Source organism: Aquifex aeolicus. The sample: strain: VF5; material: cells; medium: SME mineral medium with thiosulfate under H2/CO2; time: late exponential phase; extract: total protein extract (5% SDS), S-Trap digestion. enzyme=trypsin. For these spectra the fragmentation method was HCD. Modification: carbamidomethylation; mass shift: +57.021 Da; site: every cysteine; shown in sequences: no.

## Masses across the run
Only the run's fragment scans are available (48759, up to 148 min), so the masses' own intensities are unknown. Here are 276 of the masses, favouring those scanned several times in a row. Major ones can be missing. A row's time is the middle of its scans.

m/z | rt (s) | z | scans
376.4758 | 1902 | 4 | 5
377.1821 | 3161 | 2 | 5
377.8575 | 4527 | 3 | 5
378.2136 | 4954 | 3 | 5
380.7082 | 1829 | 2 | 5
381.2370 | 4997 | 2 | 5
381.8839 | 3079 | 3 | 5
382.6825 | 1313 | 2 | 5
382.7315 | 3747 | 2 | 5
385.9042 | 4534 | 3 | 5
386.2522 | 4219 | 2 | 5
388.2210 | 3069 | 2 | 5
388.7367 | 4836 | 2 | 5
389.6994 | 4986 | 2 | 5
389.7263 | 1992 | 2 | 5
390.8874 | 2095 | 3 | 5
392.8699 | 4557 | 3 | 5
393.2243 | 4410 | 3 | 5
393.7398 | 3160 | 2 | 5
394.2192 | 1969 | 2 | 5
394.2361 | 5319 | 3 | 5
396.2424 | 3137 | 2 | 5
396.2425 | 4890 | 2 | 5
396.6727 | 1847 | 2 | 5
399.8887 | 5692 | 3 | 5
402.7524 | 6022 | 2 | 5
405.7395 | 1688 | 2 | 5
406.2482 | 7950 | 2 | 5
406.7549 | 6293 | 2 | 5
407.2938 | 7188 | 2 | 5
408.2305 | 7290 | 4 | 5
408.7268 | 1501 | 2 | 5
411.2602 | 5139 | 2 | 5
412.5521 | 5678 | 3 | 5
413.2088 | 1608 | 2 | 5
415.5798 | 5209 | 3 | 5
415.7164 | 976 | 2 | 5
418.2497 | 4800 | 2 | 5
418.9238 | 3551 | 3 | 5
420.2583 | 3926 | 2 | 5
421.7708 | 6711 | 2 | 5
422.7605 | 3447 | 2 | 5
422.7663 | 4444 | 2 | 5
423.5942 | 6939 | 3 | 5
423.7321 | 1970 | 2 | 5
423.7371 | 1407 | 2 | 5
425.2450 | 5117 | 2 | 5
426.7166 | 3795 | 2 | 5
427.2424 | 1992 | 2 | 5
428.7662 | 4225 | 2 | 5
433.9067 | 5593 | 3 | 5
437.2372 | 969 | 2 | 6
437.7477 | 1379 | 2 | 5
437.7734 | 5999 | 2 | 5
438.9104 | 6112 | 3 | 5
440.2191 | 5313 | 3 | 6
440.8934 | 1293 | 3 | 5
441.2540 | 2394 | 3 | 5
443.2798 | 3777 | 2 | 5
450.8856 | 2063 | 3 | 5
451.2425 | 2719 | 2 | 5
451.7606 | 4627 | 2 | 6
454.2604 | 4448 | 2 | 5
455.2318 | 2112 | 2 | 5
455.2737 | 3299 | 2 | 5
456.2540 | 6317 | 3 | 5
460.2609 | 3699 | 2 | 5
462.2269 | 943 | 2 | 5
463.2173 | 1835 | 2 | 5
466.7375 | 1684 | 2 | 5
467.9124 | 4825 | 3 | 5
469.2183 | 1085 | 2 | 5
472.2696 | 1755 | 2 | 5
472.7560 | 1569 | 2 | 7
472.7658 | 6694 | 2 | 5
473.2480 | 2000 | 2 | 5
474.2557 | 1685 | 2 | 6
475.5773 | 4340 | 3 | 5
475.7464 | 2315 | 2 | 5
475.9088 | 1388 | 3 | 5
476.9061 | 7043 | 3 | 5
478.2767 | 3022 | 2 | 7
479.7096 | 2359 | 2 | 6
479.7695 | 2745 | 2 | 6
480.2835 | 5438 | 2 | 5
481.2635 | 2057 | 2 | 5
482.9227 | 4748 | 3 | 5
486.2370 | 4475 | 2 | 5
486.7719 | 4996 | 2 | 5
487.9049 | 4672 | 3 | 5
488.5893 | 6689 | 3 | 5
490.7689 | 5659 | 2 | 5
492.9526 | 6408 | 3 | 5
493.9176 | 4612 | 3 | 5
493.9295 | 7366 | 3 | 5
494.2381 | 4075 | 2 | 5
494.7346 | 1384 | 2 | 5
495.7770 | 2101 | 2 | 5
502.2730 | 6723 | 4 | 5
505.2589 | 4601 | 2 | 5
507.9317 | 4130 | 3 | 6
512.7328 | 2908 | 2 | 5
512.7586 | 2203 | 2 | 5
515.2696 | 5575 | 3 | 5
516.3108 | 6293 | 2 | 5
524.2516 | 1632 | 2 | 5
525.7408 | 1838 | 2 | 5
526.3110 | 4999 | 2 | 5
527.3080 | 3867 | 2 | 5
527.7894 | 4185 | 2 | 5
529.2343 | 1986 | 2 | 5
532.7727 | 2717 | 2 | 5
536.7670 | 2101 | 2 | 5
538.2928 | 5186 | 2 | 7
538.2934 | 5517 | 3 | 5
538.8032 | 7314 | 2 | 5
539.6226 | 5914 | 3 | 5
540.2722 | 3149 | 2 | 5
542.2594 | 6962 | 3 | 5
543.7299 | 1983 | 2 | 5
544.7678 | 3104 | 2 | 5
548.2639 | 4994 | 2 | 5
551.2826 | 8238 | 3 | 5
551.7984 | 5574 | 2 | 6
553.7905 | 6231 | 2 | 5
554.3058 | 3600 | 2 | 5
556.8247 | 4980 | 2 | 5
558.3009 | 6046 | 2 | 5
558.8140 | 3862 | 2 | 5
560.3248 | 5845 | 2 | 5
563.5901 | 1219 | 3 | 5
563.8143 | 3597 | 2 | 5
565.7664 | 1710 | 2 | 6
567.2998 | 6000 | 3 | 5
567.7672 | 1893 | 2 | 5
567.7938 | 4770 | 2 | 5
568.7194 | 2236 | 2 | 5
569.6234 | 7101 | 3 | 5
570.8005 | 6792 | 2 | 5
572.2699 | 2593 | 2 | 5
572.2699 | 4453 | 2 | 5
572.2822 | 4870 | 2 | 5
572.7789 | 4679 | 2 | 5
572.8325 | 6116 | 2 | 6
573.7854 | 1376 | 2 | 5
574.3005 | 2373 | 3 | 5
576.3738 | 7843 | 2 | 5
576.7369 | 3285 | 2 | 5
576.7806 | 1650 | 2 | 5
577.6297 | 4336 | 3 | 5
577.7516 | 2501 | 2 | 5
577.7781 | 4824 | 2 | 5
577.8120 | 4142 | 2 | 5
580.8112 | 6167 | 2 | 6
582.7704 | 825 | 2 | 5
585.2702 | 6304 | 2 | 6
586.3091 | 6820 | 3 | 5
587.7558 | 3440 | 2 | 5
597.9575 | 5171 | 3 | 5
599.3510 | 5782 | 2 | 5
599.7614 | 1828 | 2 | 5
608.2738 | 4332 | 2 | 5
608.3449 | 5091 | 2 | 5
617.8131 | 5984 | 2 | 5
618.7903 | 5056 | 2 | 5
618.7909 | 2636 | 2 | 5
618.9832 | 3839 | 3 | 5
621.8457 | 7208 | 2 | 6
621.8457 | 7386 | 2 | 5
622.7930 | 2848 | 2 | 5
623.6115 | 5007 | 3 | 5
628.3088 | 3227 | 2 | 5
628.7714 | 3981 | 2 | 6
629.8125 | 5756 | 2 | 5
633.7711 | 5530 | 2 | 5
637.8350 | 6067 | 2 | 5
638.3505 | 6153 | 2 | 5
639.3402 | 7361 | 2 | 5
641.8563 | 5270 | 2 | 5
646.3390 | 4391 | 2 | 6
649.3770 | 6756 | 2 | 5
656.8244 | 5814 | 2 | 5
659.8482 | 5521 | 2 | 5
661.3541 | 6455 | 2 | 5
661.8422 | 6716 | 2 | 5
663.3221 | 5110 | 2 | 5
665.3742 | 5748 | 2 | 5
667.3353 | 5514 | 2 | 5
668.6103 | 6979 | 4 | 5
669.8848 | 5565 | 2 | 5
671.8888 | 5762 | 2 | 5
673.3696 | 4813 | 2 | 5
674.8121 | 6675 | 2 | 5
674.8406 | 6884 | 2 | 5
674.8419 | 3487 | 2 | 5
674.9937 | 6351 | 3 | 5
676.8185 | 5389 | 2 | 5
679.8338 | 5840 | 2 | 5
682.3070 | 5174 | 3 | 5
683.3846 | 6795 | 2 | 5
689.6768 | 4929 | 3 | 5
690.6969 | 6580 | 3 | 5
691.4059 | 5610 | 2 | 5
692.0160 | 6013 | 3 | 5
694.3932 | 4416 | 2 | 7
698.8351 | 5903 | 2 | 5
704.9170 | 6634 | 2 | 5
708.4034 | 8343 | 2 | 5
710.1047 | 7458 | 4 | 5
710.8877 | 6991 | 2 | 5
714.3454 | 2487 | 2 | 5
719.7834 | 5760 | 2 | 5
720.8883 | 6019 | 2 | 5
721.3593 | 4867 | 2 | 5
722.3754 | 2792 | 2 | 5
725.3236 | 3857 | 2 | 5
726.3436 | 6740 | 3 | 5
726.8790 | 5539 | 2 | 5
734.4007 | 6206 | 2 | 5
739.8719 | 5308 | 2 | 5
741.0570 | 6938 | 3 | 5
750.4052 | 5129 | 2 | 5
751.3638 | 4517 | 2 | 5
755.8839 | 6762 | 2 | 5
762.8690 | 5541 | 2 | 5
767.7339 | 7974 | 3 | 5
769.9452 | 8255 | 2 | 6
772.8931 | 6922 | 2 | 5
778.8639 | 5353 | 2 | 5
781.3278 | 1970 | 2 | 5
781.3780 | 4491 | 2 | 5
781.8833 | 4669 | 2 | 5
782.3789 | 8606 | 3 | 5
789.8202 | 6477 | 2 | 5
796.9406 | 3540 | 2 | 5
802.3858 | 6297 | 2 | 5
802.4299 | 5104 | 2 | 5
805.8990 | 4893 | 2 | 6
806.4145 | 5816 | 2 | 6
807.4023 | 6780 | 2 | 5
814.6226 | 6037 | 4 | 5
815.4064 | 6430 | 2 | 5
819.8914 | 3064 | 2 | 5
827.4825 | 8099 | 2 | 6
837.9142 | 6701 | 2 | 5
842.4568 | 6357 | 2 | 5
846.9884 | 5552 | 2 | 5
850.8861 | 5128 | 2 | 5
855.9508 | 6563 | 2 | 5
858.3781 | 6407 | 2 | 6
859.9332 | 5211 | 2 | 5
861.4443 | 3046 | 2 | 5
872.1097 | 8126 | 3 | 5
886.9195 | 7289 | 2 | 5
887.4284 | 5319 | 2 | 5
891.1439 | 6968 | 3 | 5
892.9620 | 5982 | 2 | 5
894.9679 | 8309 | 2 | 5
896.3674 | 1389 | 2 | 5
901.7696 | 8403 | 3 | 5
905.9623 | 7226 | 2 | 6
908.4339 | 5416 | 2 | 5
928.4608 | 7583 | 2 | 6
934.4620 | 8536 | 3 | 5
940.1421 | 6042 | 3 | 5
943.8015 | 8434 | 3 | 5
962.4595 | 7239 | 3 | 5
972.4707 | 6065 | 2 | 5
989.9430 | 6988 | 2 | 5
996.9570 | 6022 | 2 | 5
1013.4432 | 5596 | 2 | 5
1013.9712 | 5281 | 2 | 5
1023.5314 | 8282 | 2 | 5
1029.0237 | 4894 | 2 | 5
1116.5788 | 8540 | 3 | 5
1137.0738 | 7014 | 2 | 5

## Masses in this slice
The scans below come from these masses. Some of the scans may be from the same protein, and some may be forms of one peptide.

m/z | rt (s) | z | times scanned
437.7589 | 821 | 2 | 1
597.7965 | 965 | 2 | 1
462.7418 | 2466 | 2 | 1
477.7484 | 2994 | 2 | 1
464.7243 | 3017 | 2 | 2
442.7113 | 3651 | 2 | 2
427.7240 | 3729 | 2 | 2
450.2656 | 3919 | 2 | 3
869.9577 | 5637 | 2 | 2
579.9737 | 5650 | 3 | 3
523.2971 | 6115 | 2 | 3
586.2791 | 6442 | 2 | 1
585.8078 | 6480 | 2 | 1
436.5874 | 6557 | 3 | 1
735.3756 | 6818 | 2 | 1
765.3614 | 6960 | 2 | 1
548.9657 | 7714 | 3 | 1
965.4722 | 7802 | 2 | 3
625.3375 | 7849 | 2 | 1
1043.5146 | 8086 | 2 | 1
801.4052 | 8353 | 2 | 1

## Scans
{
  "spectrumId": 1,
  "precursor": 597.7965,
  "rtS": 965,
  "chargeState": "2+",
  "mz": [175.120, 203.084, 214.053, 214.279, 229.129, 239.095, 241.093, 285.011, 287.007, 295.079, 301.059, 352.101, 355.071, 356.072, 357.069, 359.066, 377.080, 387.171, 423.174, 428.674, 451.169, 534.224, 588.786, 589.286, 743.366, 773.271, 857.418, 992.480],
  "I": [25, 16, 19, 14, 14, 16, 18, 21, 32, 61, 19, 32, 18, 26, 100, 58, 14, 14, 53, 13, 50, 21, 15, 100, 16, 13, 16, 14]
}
Explained peaks:
175.120	y1 +R
743.366	b6
857.418	b7 +N
588.786	prec-H2O 2+
589.286	prec-NH3 2+
ID: REITNENYR
Est. probability: 90%
Runners-up: n/a
Protein: Methyltransferase regulatory domain-containing protein (aq_1085, O67177)

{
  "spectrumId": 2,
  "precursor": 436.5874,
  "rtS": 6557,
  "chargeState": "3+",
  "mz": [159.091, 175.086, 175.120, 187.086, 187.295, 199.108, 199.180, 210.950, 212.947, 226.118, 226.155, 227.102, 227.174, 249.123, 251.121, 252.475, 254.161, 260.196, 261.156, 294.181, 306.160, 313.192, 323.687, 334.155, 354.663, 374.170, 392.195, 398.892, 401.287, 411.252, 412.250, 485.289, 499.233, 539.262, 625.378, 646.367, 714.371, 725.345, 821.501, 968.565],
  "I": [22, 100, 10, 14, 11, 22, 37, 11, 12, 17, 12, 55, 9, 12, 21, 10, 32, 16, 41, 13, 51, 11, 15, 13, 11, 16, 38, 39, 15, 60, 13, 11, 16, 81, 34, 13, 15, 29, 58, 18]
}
Explained peaks:
175.120	y1 +R
401.287	y3 +LI
625.378	y5 +SH
313.192	y5 2+
821.501	y7 +PV
411.252	y7 2+
968.565	y8 +F
398.892	y10 3+ +PE
ID: IPEFPVSHLIR
Est. probability: 99%
Runners-up: n/a
Protein: Cyclopropane-fatty-acyl-phospholipid synthase (cfa, O67624)

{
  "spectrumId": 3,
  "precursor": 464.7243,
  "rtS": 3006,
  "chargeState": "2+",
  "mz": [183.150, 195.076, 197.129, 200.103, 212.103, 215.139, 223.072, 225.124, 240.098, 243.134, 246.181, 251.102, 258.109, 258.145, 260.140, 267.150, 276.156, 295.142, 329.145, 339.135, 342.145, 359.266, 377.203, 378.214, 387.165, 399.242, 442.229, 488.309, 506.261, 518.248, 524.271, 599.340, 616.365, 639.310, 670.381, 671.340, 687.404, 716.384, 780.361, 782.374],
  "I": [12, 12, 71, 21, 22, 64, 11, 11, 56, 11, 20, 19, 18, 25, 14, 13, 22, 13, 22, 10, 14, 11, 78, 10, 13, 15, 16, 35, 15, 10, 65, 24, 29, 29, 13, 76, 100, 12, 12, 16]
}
Explained peaks:
276.156	y2 +EK
377.203	y3 +T
524.271	y4 +F
671.340	y5 +F
258.109	b2 +EQ
258.145	y2-H2O
506.261	y4-H2O
782.374	y6-NH3
240.098	b2-H2O
387.165	b3-H2O
ID: EQFFTEK
Est. probability: 99%
Runners-up: n/a
Protein: NADH dehydrogenase I chain L (nuoL1, O67340)
Likely interfering peptide: EIAQEIVK [z=2] - b2 243.134, y2 246.181, y3 359.266, b4 442.229, y4 488.309, y5 616.365, y6 687.404

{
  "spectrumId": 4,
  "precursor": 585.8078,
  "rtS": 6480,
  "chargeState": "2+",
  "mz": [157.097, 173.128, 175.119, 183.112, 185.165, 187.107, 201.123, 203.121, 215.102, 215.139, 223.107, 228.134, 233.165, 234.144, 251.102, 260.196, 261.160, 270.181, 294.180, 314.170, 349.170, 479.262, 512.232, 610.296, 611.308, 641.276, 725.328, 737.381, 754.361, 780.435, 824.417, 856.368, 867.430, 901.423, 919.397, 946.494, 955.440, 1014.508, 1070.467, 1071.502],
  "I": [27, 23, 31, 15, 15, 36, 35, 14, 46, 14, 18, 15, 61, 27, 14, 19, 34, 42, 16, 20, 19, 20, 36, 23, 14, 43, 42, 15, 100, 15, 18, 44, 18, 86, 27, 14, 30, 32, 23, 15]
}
Explained peaks:
234.144	y2 +SK
349.170	y3 +D
512.232	y4 +Y
641.276	y5 +E
754.361	y6 +I
901.423	y7 +F
1014.508	y8 +L
157.097	b2 +GV
270.181	b3 +L
ID: GVLFIEYDSK
Est. probability: 99%
Runners-up: n/a
Protein: Methyltransferase regulatory domain-containing protein (aq_1085, O67177)

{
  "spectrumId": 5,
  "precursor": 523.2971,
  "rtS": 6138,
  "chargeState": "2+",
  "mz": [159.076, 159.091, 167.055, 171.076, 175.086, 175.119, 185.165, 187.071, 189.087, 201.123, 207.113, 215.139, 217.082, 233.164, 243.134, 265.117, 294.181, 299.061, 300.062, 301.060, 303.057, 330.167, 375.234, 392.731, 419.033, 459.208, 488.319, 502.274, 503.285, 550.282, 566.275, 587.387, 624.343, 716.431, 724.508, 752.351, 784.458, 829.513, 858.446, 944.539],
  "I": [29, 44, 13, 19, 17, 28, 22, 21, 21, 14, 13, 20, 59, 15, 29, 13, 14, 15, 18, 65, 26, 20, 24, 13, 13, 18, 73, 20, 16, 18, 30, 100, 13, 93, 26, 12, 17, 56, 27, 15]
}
Explained peaks:
175.119	y1 +R
375.234	y3 +LS
488.319	y4 +I
587.387	y5 +V
716.431	y6 +E
829.513	y7 +L
944.539	y8 +D
217.082	b2 +TD
330.167	b3 +L
459.208	b4 +E
189.087	a2
201.123	int. LS
215.139	int. LE-CO
243.134	int. LE
ID: TDLEVILSR
Est. probability: 99%
Runners-up: n/a
Protein: Methyltransferase regulatory domain-containing protein (aq_1085, O67177)

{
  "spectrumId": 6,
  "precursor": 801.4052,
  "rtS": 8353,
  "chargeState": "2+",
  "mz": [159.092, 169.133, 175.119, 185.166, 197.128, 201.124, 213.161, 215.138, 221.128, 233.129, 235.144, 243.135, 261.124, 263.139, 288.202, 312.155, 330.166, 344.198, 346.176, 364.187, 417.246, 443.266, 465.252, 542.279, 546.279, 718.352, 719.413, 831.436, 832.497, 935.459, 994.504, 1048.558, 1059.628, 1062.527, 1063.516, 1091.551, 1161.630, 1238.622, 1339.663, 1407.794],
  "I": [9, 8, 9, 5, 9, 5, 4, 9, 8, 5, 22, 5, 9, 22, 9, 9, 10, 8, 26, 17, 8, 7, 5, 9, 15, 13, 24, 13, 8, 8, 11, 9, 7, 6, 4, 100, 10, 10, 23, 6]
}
Explained peaks:
175.119	y1 +R
288.202	y2 +I
417.246	y3 +E
718.352	y5 +WD
831.436	y6 +I
994.504	y7 +Y
1091.551	y8 +P
546.279	y8 2+
1238.622	y9 +F
1339.663	y10 +T
263.139	b2 +VY
364.187	b3 +T
346.176	b3-H2O
235.144	a2
215.138	int. EI-CO
233.129	int. PY-CO
243.135	int. EI
261.124	int. PY
159.092	immonium W
ID: VYTFPYIWDEIR
Est. probability: 99%
Runners-up: n/a
Protein: TolC family protein (aq_1670, O67586)

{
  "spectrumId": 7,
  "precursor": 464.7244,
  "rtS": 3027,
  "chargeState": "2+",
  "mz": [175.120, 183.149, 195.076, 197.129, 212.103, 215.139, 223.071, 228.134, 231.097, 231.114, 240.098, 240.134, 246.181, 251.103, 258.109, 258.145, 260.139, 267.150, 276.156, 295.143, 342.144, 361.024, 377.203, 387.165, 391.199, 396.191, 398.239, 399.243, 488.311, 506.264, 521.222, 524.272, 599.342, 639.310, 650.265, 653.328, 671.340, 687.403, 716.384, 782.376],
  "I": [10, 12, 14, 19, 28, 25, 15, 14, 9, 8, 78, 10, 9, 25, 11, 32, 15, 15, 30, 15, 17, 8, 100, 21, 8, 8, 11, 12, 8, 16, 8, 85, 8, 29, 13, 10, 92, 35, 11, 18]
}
The same precursor as scan 3 and at about the same time. The peaks in common include that scan's b2, y2, y3, y4 and y5.
Explained peaks:
276.156	y2 +EK
377.203	y3 +T
524.272	y4 +F
671.340	y5 +F
258.109	b2 +EQ
258.145	y2-H2O
506.264	y4-H2O
653.328	y5-H2O
782.376	y6-NH3
391.199	y6-H2O 2+
240.098	b2-H2O
387.165	b3-H2O
231.097	int. TE
267.150	int. FF-CO
295.143	int. FF
396.191	int. FFT
ID: EQFFTEK
Est. probability: 98%
Runners-up: n/a
Protein: NADH dehydrogenase I chain L (nuoL1, O67340)

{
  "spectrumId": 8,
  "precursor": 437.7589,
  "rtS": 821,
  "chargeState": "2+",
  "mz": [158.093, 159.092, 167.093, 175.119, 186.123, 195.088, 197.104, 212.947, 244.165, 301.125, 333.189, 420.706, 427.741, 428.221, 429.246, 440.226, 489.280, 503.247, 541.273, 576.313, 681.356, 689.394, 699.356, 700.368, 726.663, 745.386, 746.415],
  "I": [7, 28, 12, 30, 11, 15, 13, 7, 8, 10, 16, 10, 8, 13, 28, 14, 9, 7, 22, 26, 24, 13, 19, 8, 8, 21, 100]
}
Explained peaks:
175.119	y1 +R
489.280	y4 +NSI
576.313	y5 +S
689.394	y6 +L
746.415	y7 +G
186.123	b2 +KG
158.093	y1-NH3
429.246	prec-NH3 2+
ID: KGLSNSIR
Est. probability: 99%
Runners-up: n/a
Protein: Methyltransferase regulatory domain-containing protein (aq_1085, O67177)

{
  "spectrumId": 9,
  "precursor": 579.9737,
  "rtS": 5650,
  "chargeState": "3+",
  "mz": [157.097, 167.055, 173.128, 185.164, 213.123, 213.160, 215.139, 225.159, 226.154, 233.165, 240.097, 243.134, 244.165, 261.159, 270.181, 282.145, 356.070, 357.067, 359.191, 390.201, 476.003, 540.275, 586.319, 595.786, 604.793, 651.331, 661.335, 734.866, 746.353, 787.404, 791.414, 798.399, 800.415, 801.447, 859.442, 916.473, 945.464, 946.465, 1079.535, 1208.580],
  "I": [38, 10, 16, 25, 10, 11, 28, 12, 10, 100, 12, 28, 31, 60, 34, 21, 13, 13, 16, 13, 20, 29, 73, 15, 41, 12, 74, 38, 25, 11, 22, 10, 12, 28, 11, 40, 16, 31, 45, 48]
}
Against scan 4, this peptide measures about 567.30 Da heavier. Shared peaks include that scan's b2 and b3. Moved by the same mass: that scan's y2 to 801.447 (y8 here), y3 to 916.473 (y9 here), y4 to 1079.535 (y10 here), y5 to 1208.580 (y11 here).
Explained peaks:
244.165	y2 +PK
586.319	y6
801.447	y8 +SK
916.473	y9 +D
1079.535	y10 +Y
540.275	y10 2+
1208.580	y11 +E
604.793	y11 2+
661.335	y12 2+ +I
734.866	y13 2+ +F
791.414	y14 2+ +L
157.097	b2 +GV
270.181	b3 +L
226.154	y2-H2O
595.786	y11-H2O 2+
787.404	b15-H2O 2+
185.164	int. VL-CO
213.160	int. VL
215.139	int. IE-CO
233.165	int. LF-CO
243.134	int. IE
261.159	int. LF
390.201	int. FIE
ID: GVLFIEYDSKPGSTPK
Est. probability: 99%
Runners-up: n/a
Protein: Methyltransferase regulatory domain-containing protein (aq_1085, O67177)

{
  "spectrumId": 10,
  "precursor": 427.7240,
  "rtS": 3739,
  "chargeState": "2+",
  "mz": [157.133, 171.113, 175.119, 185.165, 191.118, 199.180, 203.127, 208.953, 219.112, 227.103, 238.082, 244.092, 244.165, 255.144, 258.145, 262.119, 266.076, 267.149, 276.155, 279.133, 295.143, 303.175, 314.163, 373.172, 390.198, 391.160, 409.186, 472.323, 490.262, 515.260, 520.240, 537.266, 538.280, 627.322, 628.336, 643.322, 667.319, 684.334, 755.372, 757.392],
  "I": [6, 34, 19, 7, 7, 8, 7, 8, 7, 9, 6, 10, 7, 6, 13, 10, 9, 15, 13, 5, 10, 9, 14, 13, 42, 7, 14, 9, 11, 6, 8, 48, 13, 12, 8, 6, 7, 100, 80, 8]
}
Explained peaks:
276.155	y2 +EK
390.198	y3 +N
537.266	y4 +F
684.334	y5 +F
755.372	y6 +A
171.113	b2 +VA
258.145	y2-H2O
373.172	y3-NH3
520.240	y4-NH3
191.118	int. AF-CO
219.112	int. AF
244.092	int. NE
262.119	int. FN
267.149	int. FF-CO
295.143	int. FF
391.160	int. FNE
409.186	int. FFN
ID: VAFFNEK
Est. probability: 99%
Runners-up: n/a
Protein: Methyltransferase regulatory domain-containing protein (aq_1085, O67177)

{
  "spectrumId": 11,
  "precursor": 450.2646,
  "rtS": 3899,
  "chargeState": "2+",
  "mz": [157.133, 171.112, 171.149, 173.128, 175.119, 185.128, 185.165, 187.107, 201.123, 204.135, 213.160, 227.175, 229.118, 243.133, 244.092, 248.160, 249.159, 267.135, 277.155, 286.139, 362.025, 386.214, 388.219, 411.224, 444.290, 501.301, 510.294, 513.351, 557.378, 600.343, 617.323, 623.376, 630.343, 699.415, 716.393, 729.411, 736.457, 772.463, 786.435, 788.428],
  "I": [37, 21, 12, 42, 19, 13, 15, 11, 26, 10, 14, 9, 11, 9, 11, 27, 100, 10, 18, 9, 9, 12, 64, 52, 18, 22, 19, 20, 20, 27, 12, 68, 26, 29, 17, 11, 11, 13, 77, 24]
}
Explained peaks:
204.135	y2 +GK
388.219	y4 +PS
501.301	y5 +L
630.343	y6 +E
729.411	y7 +V
786.435	y8 +G
171.112	b2 +IG
187.107	y2-NH3
286.139	int. GVE
ID: IGVELPSGK
Est. probability: 95%
Runners-up: n/a
Protein: Cyclopropane-fatty-acyl-phospholipid synthase (cfa, O67624)

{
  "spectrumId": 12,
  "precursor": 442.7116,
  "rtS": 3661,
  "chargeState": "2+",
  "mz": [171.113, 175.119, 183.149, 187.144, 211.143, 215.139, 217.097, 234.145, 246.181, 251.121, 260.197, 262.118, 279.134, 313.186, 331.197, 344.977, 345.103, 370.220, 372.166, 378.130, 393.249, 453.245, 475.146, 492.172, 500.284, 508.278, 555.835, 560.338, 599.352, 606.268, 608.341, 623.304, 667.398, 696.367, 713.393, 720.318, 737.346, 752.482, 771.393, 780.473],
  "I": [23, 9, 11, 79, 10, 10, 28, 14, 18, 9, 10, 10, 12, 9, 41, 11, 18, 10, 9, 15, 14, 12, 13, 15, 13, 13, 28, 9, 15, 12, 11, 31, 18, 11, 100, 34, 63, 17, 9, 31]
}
Explained peaks:
246.181	y2 +VK
393.249	y3 +F
508.278	y4 +D
623.304	y5 +D
737.346	y6 +N
262.118	b2 +FN
492.172	b4 +DD
720.318	y6-NH3
475.146	b4-NH3
345.103	int. NDD
378.130	int. DDF
ID: FNDDFVK
Est. probability: 99%
Runners-up: n/a
Protein: Methyltransferase regulatory domain-containing protein (aq_1085, O67177)

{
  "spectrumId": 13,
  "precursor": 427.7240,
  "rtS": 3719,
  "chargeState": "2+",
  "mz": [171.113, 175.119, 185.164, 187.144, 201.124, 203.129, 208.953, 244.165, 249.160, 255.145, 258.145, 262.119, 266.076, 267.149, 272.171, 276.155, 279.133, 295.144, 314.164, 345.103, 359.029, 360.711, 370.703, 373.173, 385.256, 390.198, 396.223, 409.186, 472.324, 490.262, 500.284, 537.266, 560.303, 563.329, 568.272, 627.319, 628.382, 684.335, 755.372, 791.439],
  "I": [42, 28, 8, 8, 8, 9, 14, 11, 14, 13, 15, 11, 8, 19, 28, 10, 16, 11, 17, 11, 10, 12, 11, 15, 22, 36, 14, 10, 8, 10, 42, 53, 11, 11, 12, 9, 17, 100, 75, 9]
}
The same precursor as scan 10 and at about the same time. Shared peaks include scan 10's b2, y2, y3, y4, y5 and y6.
Explained peaks:
276.155	y2 +EK
390.198	y3 +N
537.266	y4 +F
684.335	y5 +F
755.372	y6 +A
171.113	b2 +VA
258.145	y2-H2O
373.173	y3-NH3
262.119	int. FN
267.149	int. FF-CO
295.144	int. FF
409.186	int. FFN
ID: VAFFNEK
Est. probability: 99%
Runners-up: n/a
Protein: Methyltransferase regulatory domain-containing protein (aq_1085, O67177)

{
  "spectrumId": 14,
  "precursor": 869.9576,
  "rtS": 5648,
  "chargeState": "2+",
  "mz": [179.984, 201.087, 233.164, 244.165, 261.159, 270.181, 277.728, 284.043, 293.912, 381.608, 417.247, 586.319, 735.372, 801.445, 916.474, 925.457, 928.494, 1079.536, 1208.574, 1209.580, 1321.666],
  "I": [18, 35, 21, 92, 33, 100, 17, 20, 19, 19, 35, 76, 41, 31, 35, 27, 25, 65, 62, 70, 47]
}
Explained peaks:
244.165	y2 +PK
586.319	y6
801.445	y8 +SK
916.474	y9 +D
1079.536	y10 +Y
1208.574	y11 +E
1321.666	y12 +I
270.181	b3 +GVL
417.247	b4 +F
233.164	int. LF-CO
261.159	int. LF
1209.580	y11 iso1
ID: GVLFIEYDSKPGSTPK via the M+1 peak
Est. probability: 99%
Runners-up: n/a
Protein: Methyltransferase regulatory domain-containing protein (aq_1085, O67177)

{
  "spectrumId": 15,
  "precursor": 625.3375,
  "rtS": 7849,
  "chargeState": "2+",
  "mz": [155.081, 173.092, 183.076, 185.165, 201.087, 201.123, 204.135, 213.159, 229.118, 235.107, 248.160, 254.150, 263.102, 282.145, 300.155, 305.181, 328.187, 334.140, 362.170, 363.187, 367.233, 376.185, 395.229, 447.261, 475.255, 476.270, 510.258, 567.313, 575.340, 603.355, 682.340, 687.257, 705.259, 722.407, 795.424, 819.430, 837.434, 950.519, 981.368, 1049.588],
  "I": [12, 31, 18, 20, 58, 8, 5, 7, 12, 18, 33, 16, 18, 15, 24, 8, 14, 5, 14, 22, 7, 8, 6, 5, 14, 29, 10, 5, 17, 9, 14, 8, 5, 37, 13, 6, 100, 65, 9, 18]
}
Explained peaks:
248.160	y2 +TK
363.187	y3 +D
476.270	y4 +L
575.340	y5 +V
722.407	y6 +F
837.434	y7 +D
950.519	y8 +I
1049.588	y9 +V
201.087	b2 +EA
300.155	b3 +V
819.430	y7-H2O
183.076	b2-H2O
282.145	b3-H2O
395.229	b4-H2O
510.258	b5-H2O
173.092	a2
185.165	int. VI-CO
201.123	int. ID-CO
213.159	int. VI
229.118	int. ID
235.107	int. DF-CO
263.102	int. DF
328.187	int. VID
362.170	int. DFV
376.185	int. IDF
475.255	int. VIDF
ID: EAVIDFVLDTK
Est. probability: 99%
Runners-up: n/a
Protein: Methyltransferase regulatory domain-containing protein (aq_1085, O67177)
Likely interfering peptide: M(ox)HDGFTFEVLDVYTGK [z=3] - y2 204.135, y3 305.181, y5 567.313, y6 682.340, y7 795.424

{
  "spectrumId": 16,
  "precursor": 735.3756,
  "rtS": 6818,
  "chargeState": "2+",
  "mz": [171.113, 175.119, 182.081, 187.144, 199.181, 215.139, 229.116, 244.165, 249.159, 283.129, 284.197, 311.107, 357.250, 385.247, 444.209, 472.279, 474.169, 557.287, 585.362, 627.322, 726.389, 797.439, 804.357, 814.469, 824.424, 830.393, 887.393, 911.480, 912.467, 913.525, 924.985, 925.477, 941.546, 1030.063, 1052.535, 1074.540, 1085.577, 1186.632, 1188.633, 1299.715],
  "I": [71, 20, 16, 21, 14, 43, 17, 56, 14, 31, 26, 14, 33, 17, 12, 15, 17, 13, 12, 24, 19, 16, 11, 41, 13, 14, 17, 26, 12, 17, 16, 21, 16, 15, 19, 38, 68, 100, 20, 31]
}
Explained peaks:
182.081	y1 +Y
283.129	y2 +T
627.322	b5
726.389	b6 +V
797.439	b7 +A
911.480	b9 +GG
1074.540	b10 +Y
249.159	a2
ID: LYHNVVAGGYLTY
Est. probability: 99%
Runners-up: n/a
Protein: NADH dehydrogenase I chain L (nuoL1, O67340)

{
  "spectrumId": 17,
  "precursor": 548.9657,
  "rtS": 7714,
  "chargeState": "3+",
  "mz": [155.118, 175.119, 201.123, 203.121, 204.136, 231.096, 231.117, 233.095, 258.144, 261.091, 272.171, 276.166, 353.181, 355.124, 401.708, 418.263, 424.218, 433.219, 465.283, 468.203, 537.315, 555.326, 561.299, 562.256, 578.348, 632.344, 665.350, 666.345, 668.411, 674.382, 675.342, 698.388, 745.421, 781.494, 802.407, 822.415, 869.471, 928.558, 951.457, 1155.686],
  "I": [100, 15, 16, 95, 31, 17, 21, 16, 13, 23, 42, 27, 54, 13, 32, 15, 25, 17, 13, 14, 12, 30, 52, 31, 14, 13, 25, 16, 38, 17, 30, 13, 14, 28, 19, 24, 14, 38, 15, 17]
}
Explained peaks:
204.136	y2 +GK
418.263	y4 +TI
555.326	y5 +H
668.411	y6 +L
781.494	y7 +L
928.558	y8 +F
1155.686	y11 +GGL
578.348	y11 2+
231.117	b2 +VM
201.123	y4-NH3 2+
537.315	y5-H2O
698.388	y13-H2O 2+
203.121	a2
465.283	int. LLHT
ID: VMEEGGLFLLHTIGK via the M+1 peak
Est. probability: 99%
Runners-up: n/a
Protein: Cyclopropane-fatty-acyl-phospholipid synthase (cfa, O67624)

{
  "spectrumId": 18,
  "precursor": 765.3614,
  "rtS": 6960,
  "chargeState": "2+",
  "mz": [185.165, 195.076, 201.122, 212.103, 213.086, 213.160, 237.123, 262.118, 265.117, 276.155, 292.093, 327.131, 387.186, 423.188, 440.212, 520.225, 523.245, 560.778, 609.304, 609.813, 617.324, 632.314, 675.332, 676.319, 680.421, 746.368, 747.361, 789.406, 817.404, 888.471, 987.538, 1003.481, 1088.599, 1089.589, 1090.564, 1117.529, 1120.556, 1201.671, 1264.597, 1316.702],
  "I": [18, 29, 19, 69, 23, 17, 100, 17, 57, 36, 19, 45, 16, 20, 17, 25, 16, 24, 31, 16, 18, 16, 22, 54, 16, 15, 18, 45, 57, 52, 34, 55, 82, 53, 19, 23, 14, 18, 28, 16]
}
Explained peaks:
276.155	y2 +EK
617.324	y5 +NNL
746.368	y6 +E
817.404	y7 +A
1003.481	y8 +W
1117.529	y9 +N
1264.597	y10 +F
265.117	b2 +TY
237.123	a2
ID: TYFNWAENNLEK via the M+1 peak
Est. probability: 99%
Runners-up: n/a
Protein: TolC family protein (aq_1670, O67586)

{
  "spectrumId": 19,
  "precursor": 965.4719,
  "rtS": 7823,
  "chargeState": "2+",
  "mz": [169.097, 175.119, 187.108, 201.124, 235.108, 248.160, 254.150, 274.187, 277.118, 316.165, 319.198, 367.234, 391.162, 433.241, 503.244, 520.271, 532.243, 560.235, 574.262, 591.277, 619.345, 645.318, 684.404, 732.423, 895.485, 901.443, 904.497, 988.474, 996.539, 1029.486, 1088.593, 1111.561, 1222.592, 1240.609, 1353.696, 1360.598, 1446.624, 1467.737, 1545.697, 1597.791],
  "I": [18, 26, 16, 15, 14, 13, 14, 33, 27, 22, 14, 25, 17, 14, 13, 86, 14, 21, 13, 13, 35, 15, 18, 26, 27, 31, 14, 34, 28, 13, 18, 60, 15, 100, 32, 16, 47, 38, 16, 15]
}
Explained peaks:
248.160	y2 +TK
319.198	y3 +A
433.241	y4 +N
520.271	y5 +S
619.345	y6 +V
732.423	y7 +L
895.485	y8 +Y
996.539	y9 +T
1111.561	y10 +D
1240.609	y11 +E
1353.696	y12 +L
1467.737	y13 +N
187.108	b2 +VS
503.244	y5-NH3
1222.592	y11-H2O
169.097	b2-H2O
316.165	b3-H2O
560.235	b5-NH3
235.108	int. SF
277.118	int. FE
391.162	int. FEN
ID: VSFENLEDTYLVSNATK
Est. probability: 99%
Runners-up: n/a
Protein: Methyltransferase regulatory domain-containing protein (aq_1085, O67177)

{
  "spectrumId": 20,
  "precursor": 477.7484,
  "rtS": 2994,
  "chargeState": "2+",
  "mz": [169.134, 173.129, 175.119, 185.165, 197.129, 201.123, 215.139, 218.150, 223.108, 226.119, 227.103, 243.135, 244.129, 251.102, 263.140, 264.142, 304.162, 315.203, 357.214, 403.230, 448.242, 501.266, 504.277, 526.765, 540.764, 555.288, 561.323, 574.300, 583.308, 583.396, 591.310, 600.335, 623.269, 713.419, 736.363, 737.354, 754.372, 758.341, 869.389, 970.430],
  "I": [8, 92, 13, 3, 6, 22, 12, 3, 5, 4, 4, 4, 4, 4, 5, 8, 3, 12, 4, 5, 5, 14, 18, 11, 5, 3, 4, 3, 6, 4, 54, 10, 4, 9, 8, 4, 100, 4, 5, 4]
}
Explained peaks:
175.119	y1 +R
304.162	y2 +E
403.230	y3 +V
504.277	y4 +T
591.310	y5 +S
754.372	y6 +Y
201.123	b2 +SL
244.129	y4-NH3 2+
736.363	y6-H2O
173.129	a2
223.108	int. YS-CO
251.102	int. YS
ID: SLYSTVER
Est. probability: 99%
Runners-up: n/a
Protein: NADH dehydrogenase I chain L (nuoL1, O67340)
Likely interfering peptide: EILVGEPAK [z=2] - y2 218.150, b2 243.135, y3 315.203, y5 501.266, y6 600.335, y7 713.419

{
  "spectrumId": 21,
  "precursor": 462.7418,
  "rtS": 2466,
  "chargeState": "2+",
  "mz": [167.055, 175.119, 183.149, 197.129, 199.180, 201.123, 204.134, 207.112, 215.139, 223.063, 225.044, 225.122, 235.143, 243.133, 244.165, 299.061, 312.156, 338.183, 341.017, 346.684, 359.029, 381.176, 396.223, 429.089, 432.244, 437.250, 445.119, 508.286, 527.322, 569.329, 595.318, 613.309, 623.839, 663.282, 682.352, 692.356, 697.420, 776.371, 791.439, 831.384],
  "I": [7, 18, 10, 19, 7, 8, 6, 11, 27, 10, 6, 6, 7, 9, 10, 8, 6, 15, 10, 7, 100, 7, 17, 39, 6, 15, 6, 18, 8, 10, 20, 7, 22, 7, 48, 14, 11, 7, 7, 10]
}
Explained peaks:
175.119	y1 +R
338.183	y2 +Y
437.250	y3 +V
508.286	y4 +A
595.318	y5 +S
682.352	y6 +S
243.133	b2 +EL
225.122	b2-H2O
312.156	b3-H2O
215.139	a2
ID: ELSSAVYR
Est. probability: 99%
Runners-up: n/a
Protein: TolC family protein (aq_1670, O67586)

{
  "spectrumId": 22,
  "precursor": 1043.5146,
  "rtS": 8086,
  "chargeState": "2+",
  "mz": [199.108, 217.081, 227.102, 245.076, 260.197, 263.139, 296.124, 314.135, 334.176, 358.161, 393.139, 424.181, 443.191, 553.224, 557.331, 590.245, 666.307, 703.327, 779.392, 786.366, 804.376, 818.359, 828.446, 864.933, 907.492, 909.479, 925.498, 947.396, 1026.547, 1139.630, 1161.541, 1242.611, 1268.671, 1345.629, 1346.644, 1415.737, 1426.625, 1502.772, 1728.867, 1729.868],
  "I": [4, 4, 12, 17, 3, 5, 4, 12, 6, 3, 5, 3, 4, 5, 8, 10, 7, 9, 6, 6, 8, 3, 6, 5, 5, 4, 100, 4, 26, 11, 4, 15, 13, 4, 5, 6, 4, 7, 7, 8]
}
Explained peaks:
260.197	y2 +LK
828.446	y7
925.498	y8 +P
1026.547	y9 +T
1139.630	y10 +L
1268.671	y11 +E
1415.737	y12 +F
1502.772	y13 +S
1728.867	y15 +PE
864.933	y15 2+
245.076	b2 +DE
358.161	b3 +L
818.359	b7
947.396	b8 +E
1161.541	b10 +LT
907.492	y8-H2O
217.081	a2
199.108	int. TP
227.102	int. PE
296.124	int. PES-H2O
314.135	int. PES
424.181	int. PPND
553.224	int. PPNDE
590.245	int. PESFE
666.307	int. PPNDEI
703.327	int. PESFEL
1729.868	y15 iso1
ID: DELPESFELTPPNDEILK
Est. probability: 99%
Runners-up: n/a
Protein: Methyltransferase regulatory domain-containing protein (aq_1085, O67177)

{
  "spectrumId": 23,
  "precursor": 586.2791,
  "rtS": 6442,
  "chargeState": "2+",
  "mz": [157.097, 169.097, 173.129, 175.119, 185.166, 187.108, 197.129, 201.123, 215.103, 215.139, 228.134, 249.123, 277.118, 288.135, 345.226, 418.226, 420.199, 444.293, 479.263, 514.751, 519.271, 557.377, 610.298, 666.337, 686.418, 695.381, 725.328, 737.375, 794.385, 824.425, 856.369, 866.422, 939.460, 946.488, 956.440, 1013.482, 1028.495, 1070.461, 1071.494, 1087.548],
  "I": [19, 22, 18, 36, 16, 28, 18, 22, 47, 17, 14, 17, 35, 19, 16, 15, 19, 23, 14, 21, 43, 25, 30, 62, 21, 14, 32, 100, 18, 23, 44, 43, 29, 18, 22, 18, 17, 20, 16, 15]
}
Explained peaks:
175.119	y1 +R
420.199	y3 +MN
519.271	y4 +V
666.337	y5 +F
737.375	y6 +A
866.422	y7 +E
1013.482	y8 +F
288.135	b3-H2O
ID: ASFEAFVMNR
Est. probability: 99%
Runners-up: n/a
Protein: NADH dehydrogenase I chain L (nuoL1, O67340)
Likely interfering peptide: VDVMDMGQFK [z=2] - b2 215.103, y4 479.263, y5 610.298, y6 725.328, y7 856.369, y9 1070.461

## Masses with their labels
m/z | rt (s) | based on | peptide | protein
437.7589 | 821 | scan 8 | KGLSNSIR | Methyltransferase regulatory domain-containing protein (O67177)
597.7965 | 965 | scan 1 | REITNENYR | Methyltransferase regulatory domain-containing protein (O67177)
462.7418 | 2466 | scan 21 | ELSSAVYR | TolC family protein (O67586)
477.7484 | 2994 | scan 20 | SLYSTVER | nuoL1
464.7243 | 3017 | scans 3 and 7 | EQFFTEK | nuoL1
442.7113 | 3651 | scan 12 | FNDDFVK | Methyltransferase regulatory domain-containing protein (O67177)
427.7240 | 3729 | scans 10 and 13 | VAFFNEK | Methyltransferase regulatory domain-containing protein (O67177)
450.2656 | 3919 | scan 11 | IGVELPSGK | cfa
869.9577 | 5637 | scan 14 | GVLFIEYDSKPGSTPK via the M+1 peak | Methyltransferase regulatory domain-containing protein (O67177)
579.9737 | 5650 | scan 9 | GVLFIEYDSKPGSTPK | Methyltransferase regulatory domain-containing protein (O67177)
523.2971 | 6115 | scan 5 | TDLEVILSR | Methyltransferase regulatory domain-containing protein (O67177)
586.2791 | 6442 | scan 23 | ASFEAFVMNR | nuoL1
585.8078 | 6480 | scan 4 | GVLFIEYDSK | Methyltransferase regulatory domain-containing protein (O67177)
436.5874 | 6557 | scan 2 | IPEFPVSHLIR | cfa
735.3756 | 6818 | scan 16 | LYHNVVAGGYLTY | nuoL1
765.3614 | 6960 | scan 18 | TYFNWAENNLEK via the M+1 peak | TolC family protein (O67586)
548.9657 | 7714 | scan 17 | VMEEGGLFLLHTIGK via the M+1 peak | cfa
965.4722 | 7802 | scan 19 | VSFENLEDTYLVSNATK | Methyltransferase regulatory domain-containing protein (O67177)
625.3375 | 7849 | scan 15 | EAVIDFVLDTK | Methyltransferase regulatory domain-containing protein (O67177)
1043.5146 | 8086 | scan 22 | DELPESFELTPPNDEILK | Methyltransferase regulatory domain-containing protein (O67177)
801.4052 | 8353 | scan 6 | VYTFPYIWDEIR | TolC family protein (O67586)

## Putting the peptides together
- Scans 1, 4, 5, 8, 9, 10, 12, 13, 14, 15, 19 and 22: 10 peptides of Methyltransferase regulatory domain-containing protein (aq_1085, O67177). These scans cover residues 34-40, 88-95, 102-117, 138-146, 168-183, 235-245 and 353-387 of its 469 residues.
- Scans 2, 11 and 17: 3 peptides of Cyclopropane-fatty-acyl-phospholipid synthase (cfa, O67624). These scans cover residues 22-30, 32-42 and 262-276 of its 400 residues.
- Scans 3, 7, 16, 20 and 23: 4 peptides of NADH dehydrogenase I chain L (nuoL1, O67340). These scans cover residues 167-176, 537-556 and 559-566 of its 622 residues.
- Scans 6, 18 and 21: 3 peptides of TolC family protein (aq_1670, O67586). These scans cover residues 38-45, 311-322 and 330-341 of its 402 residues.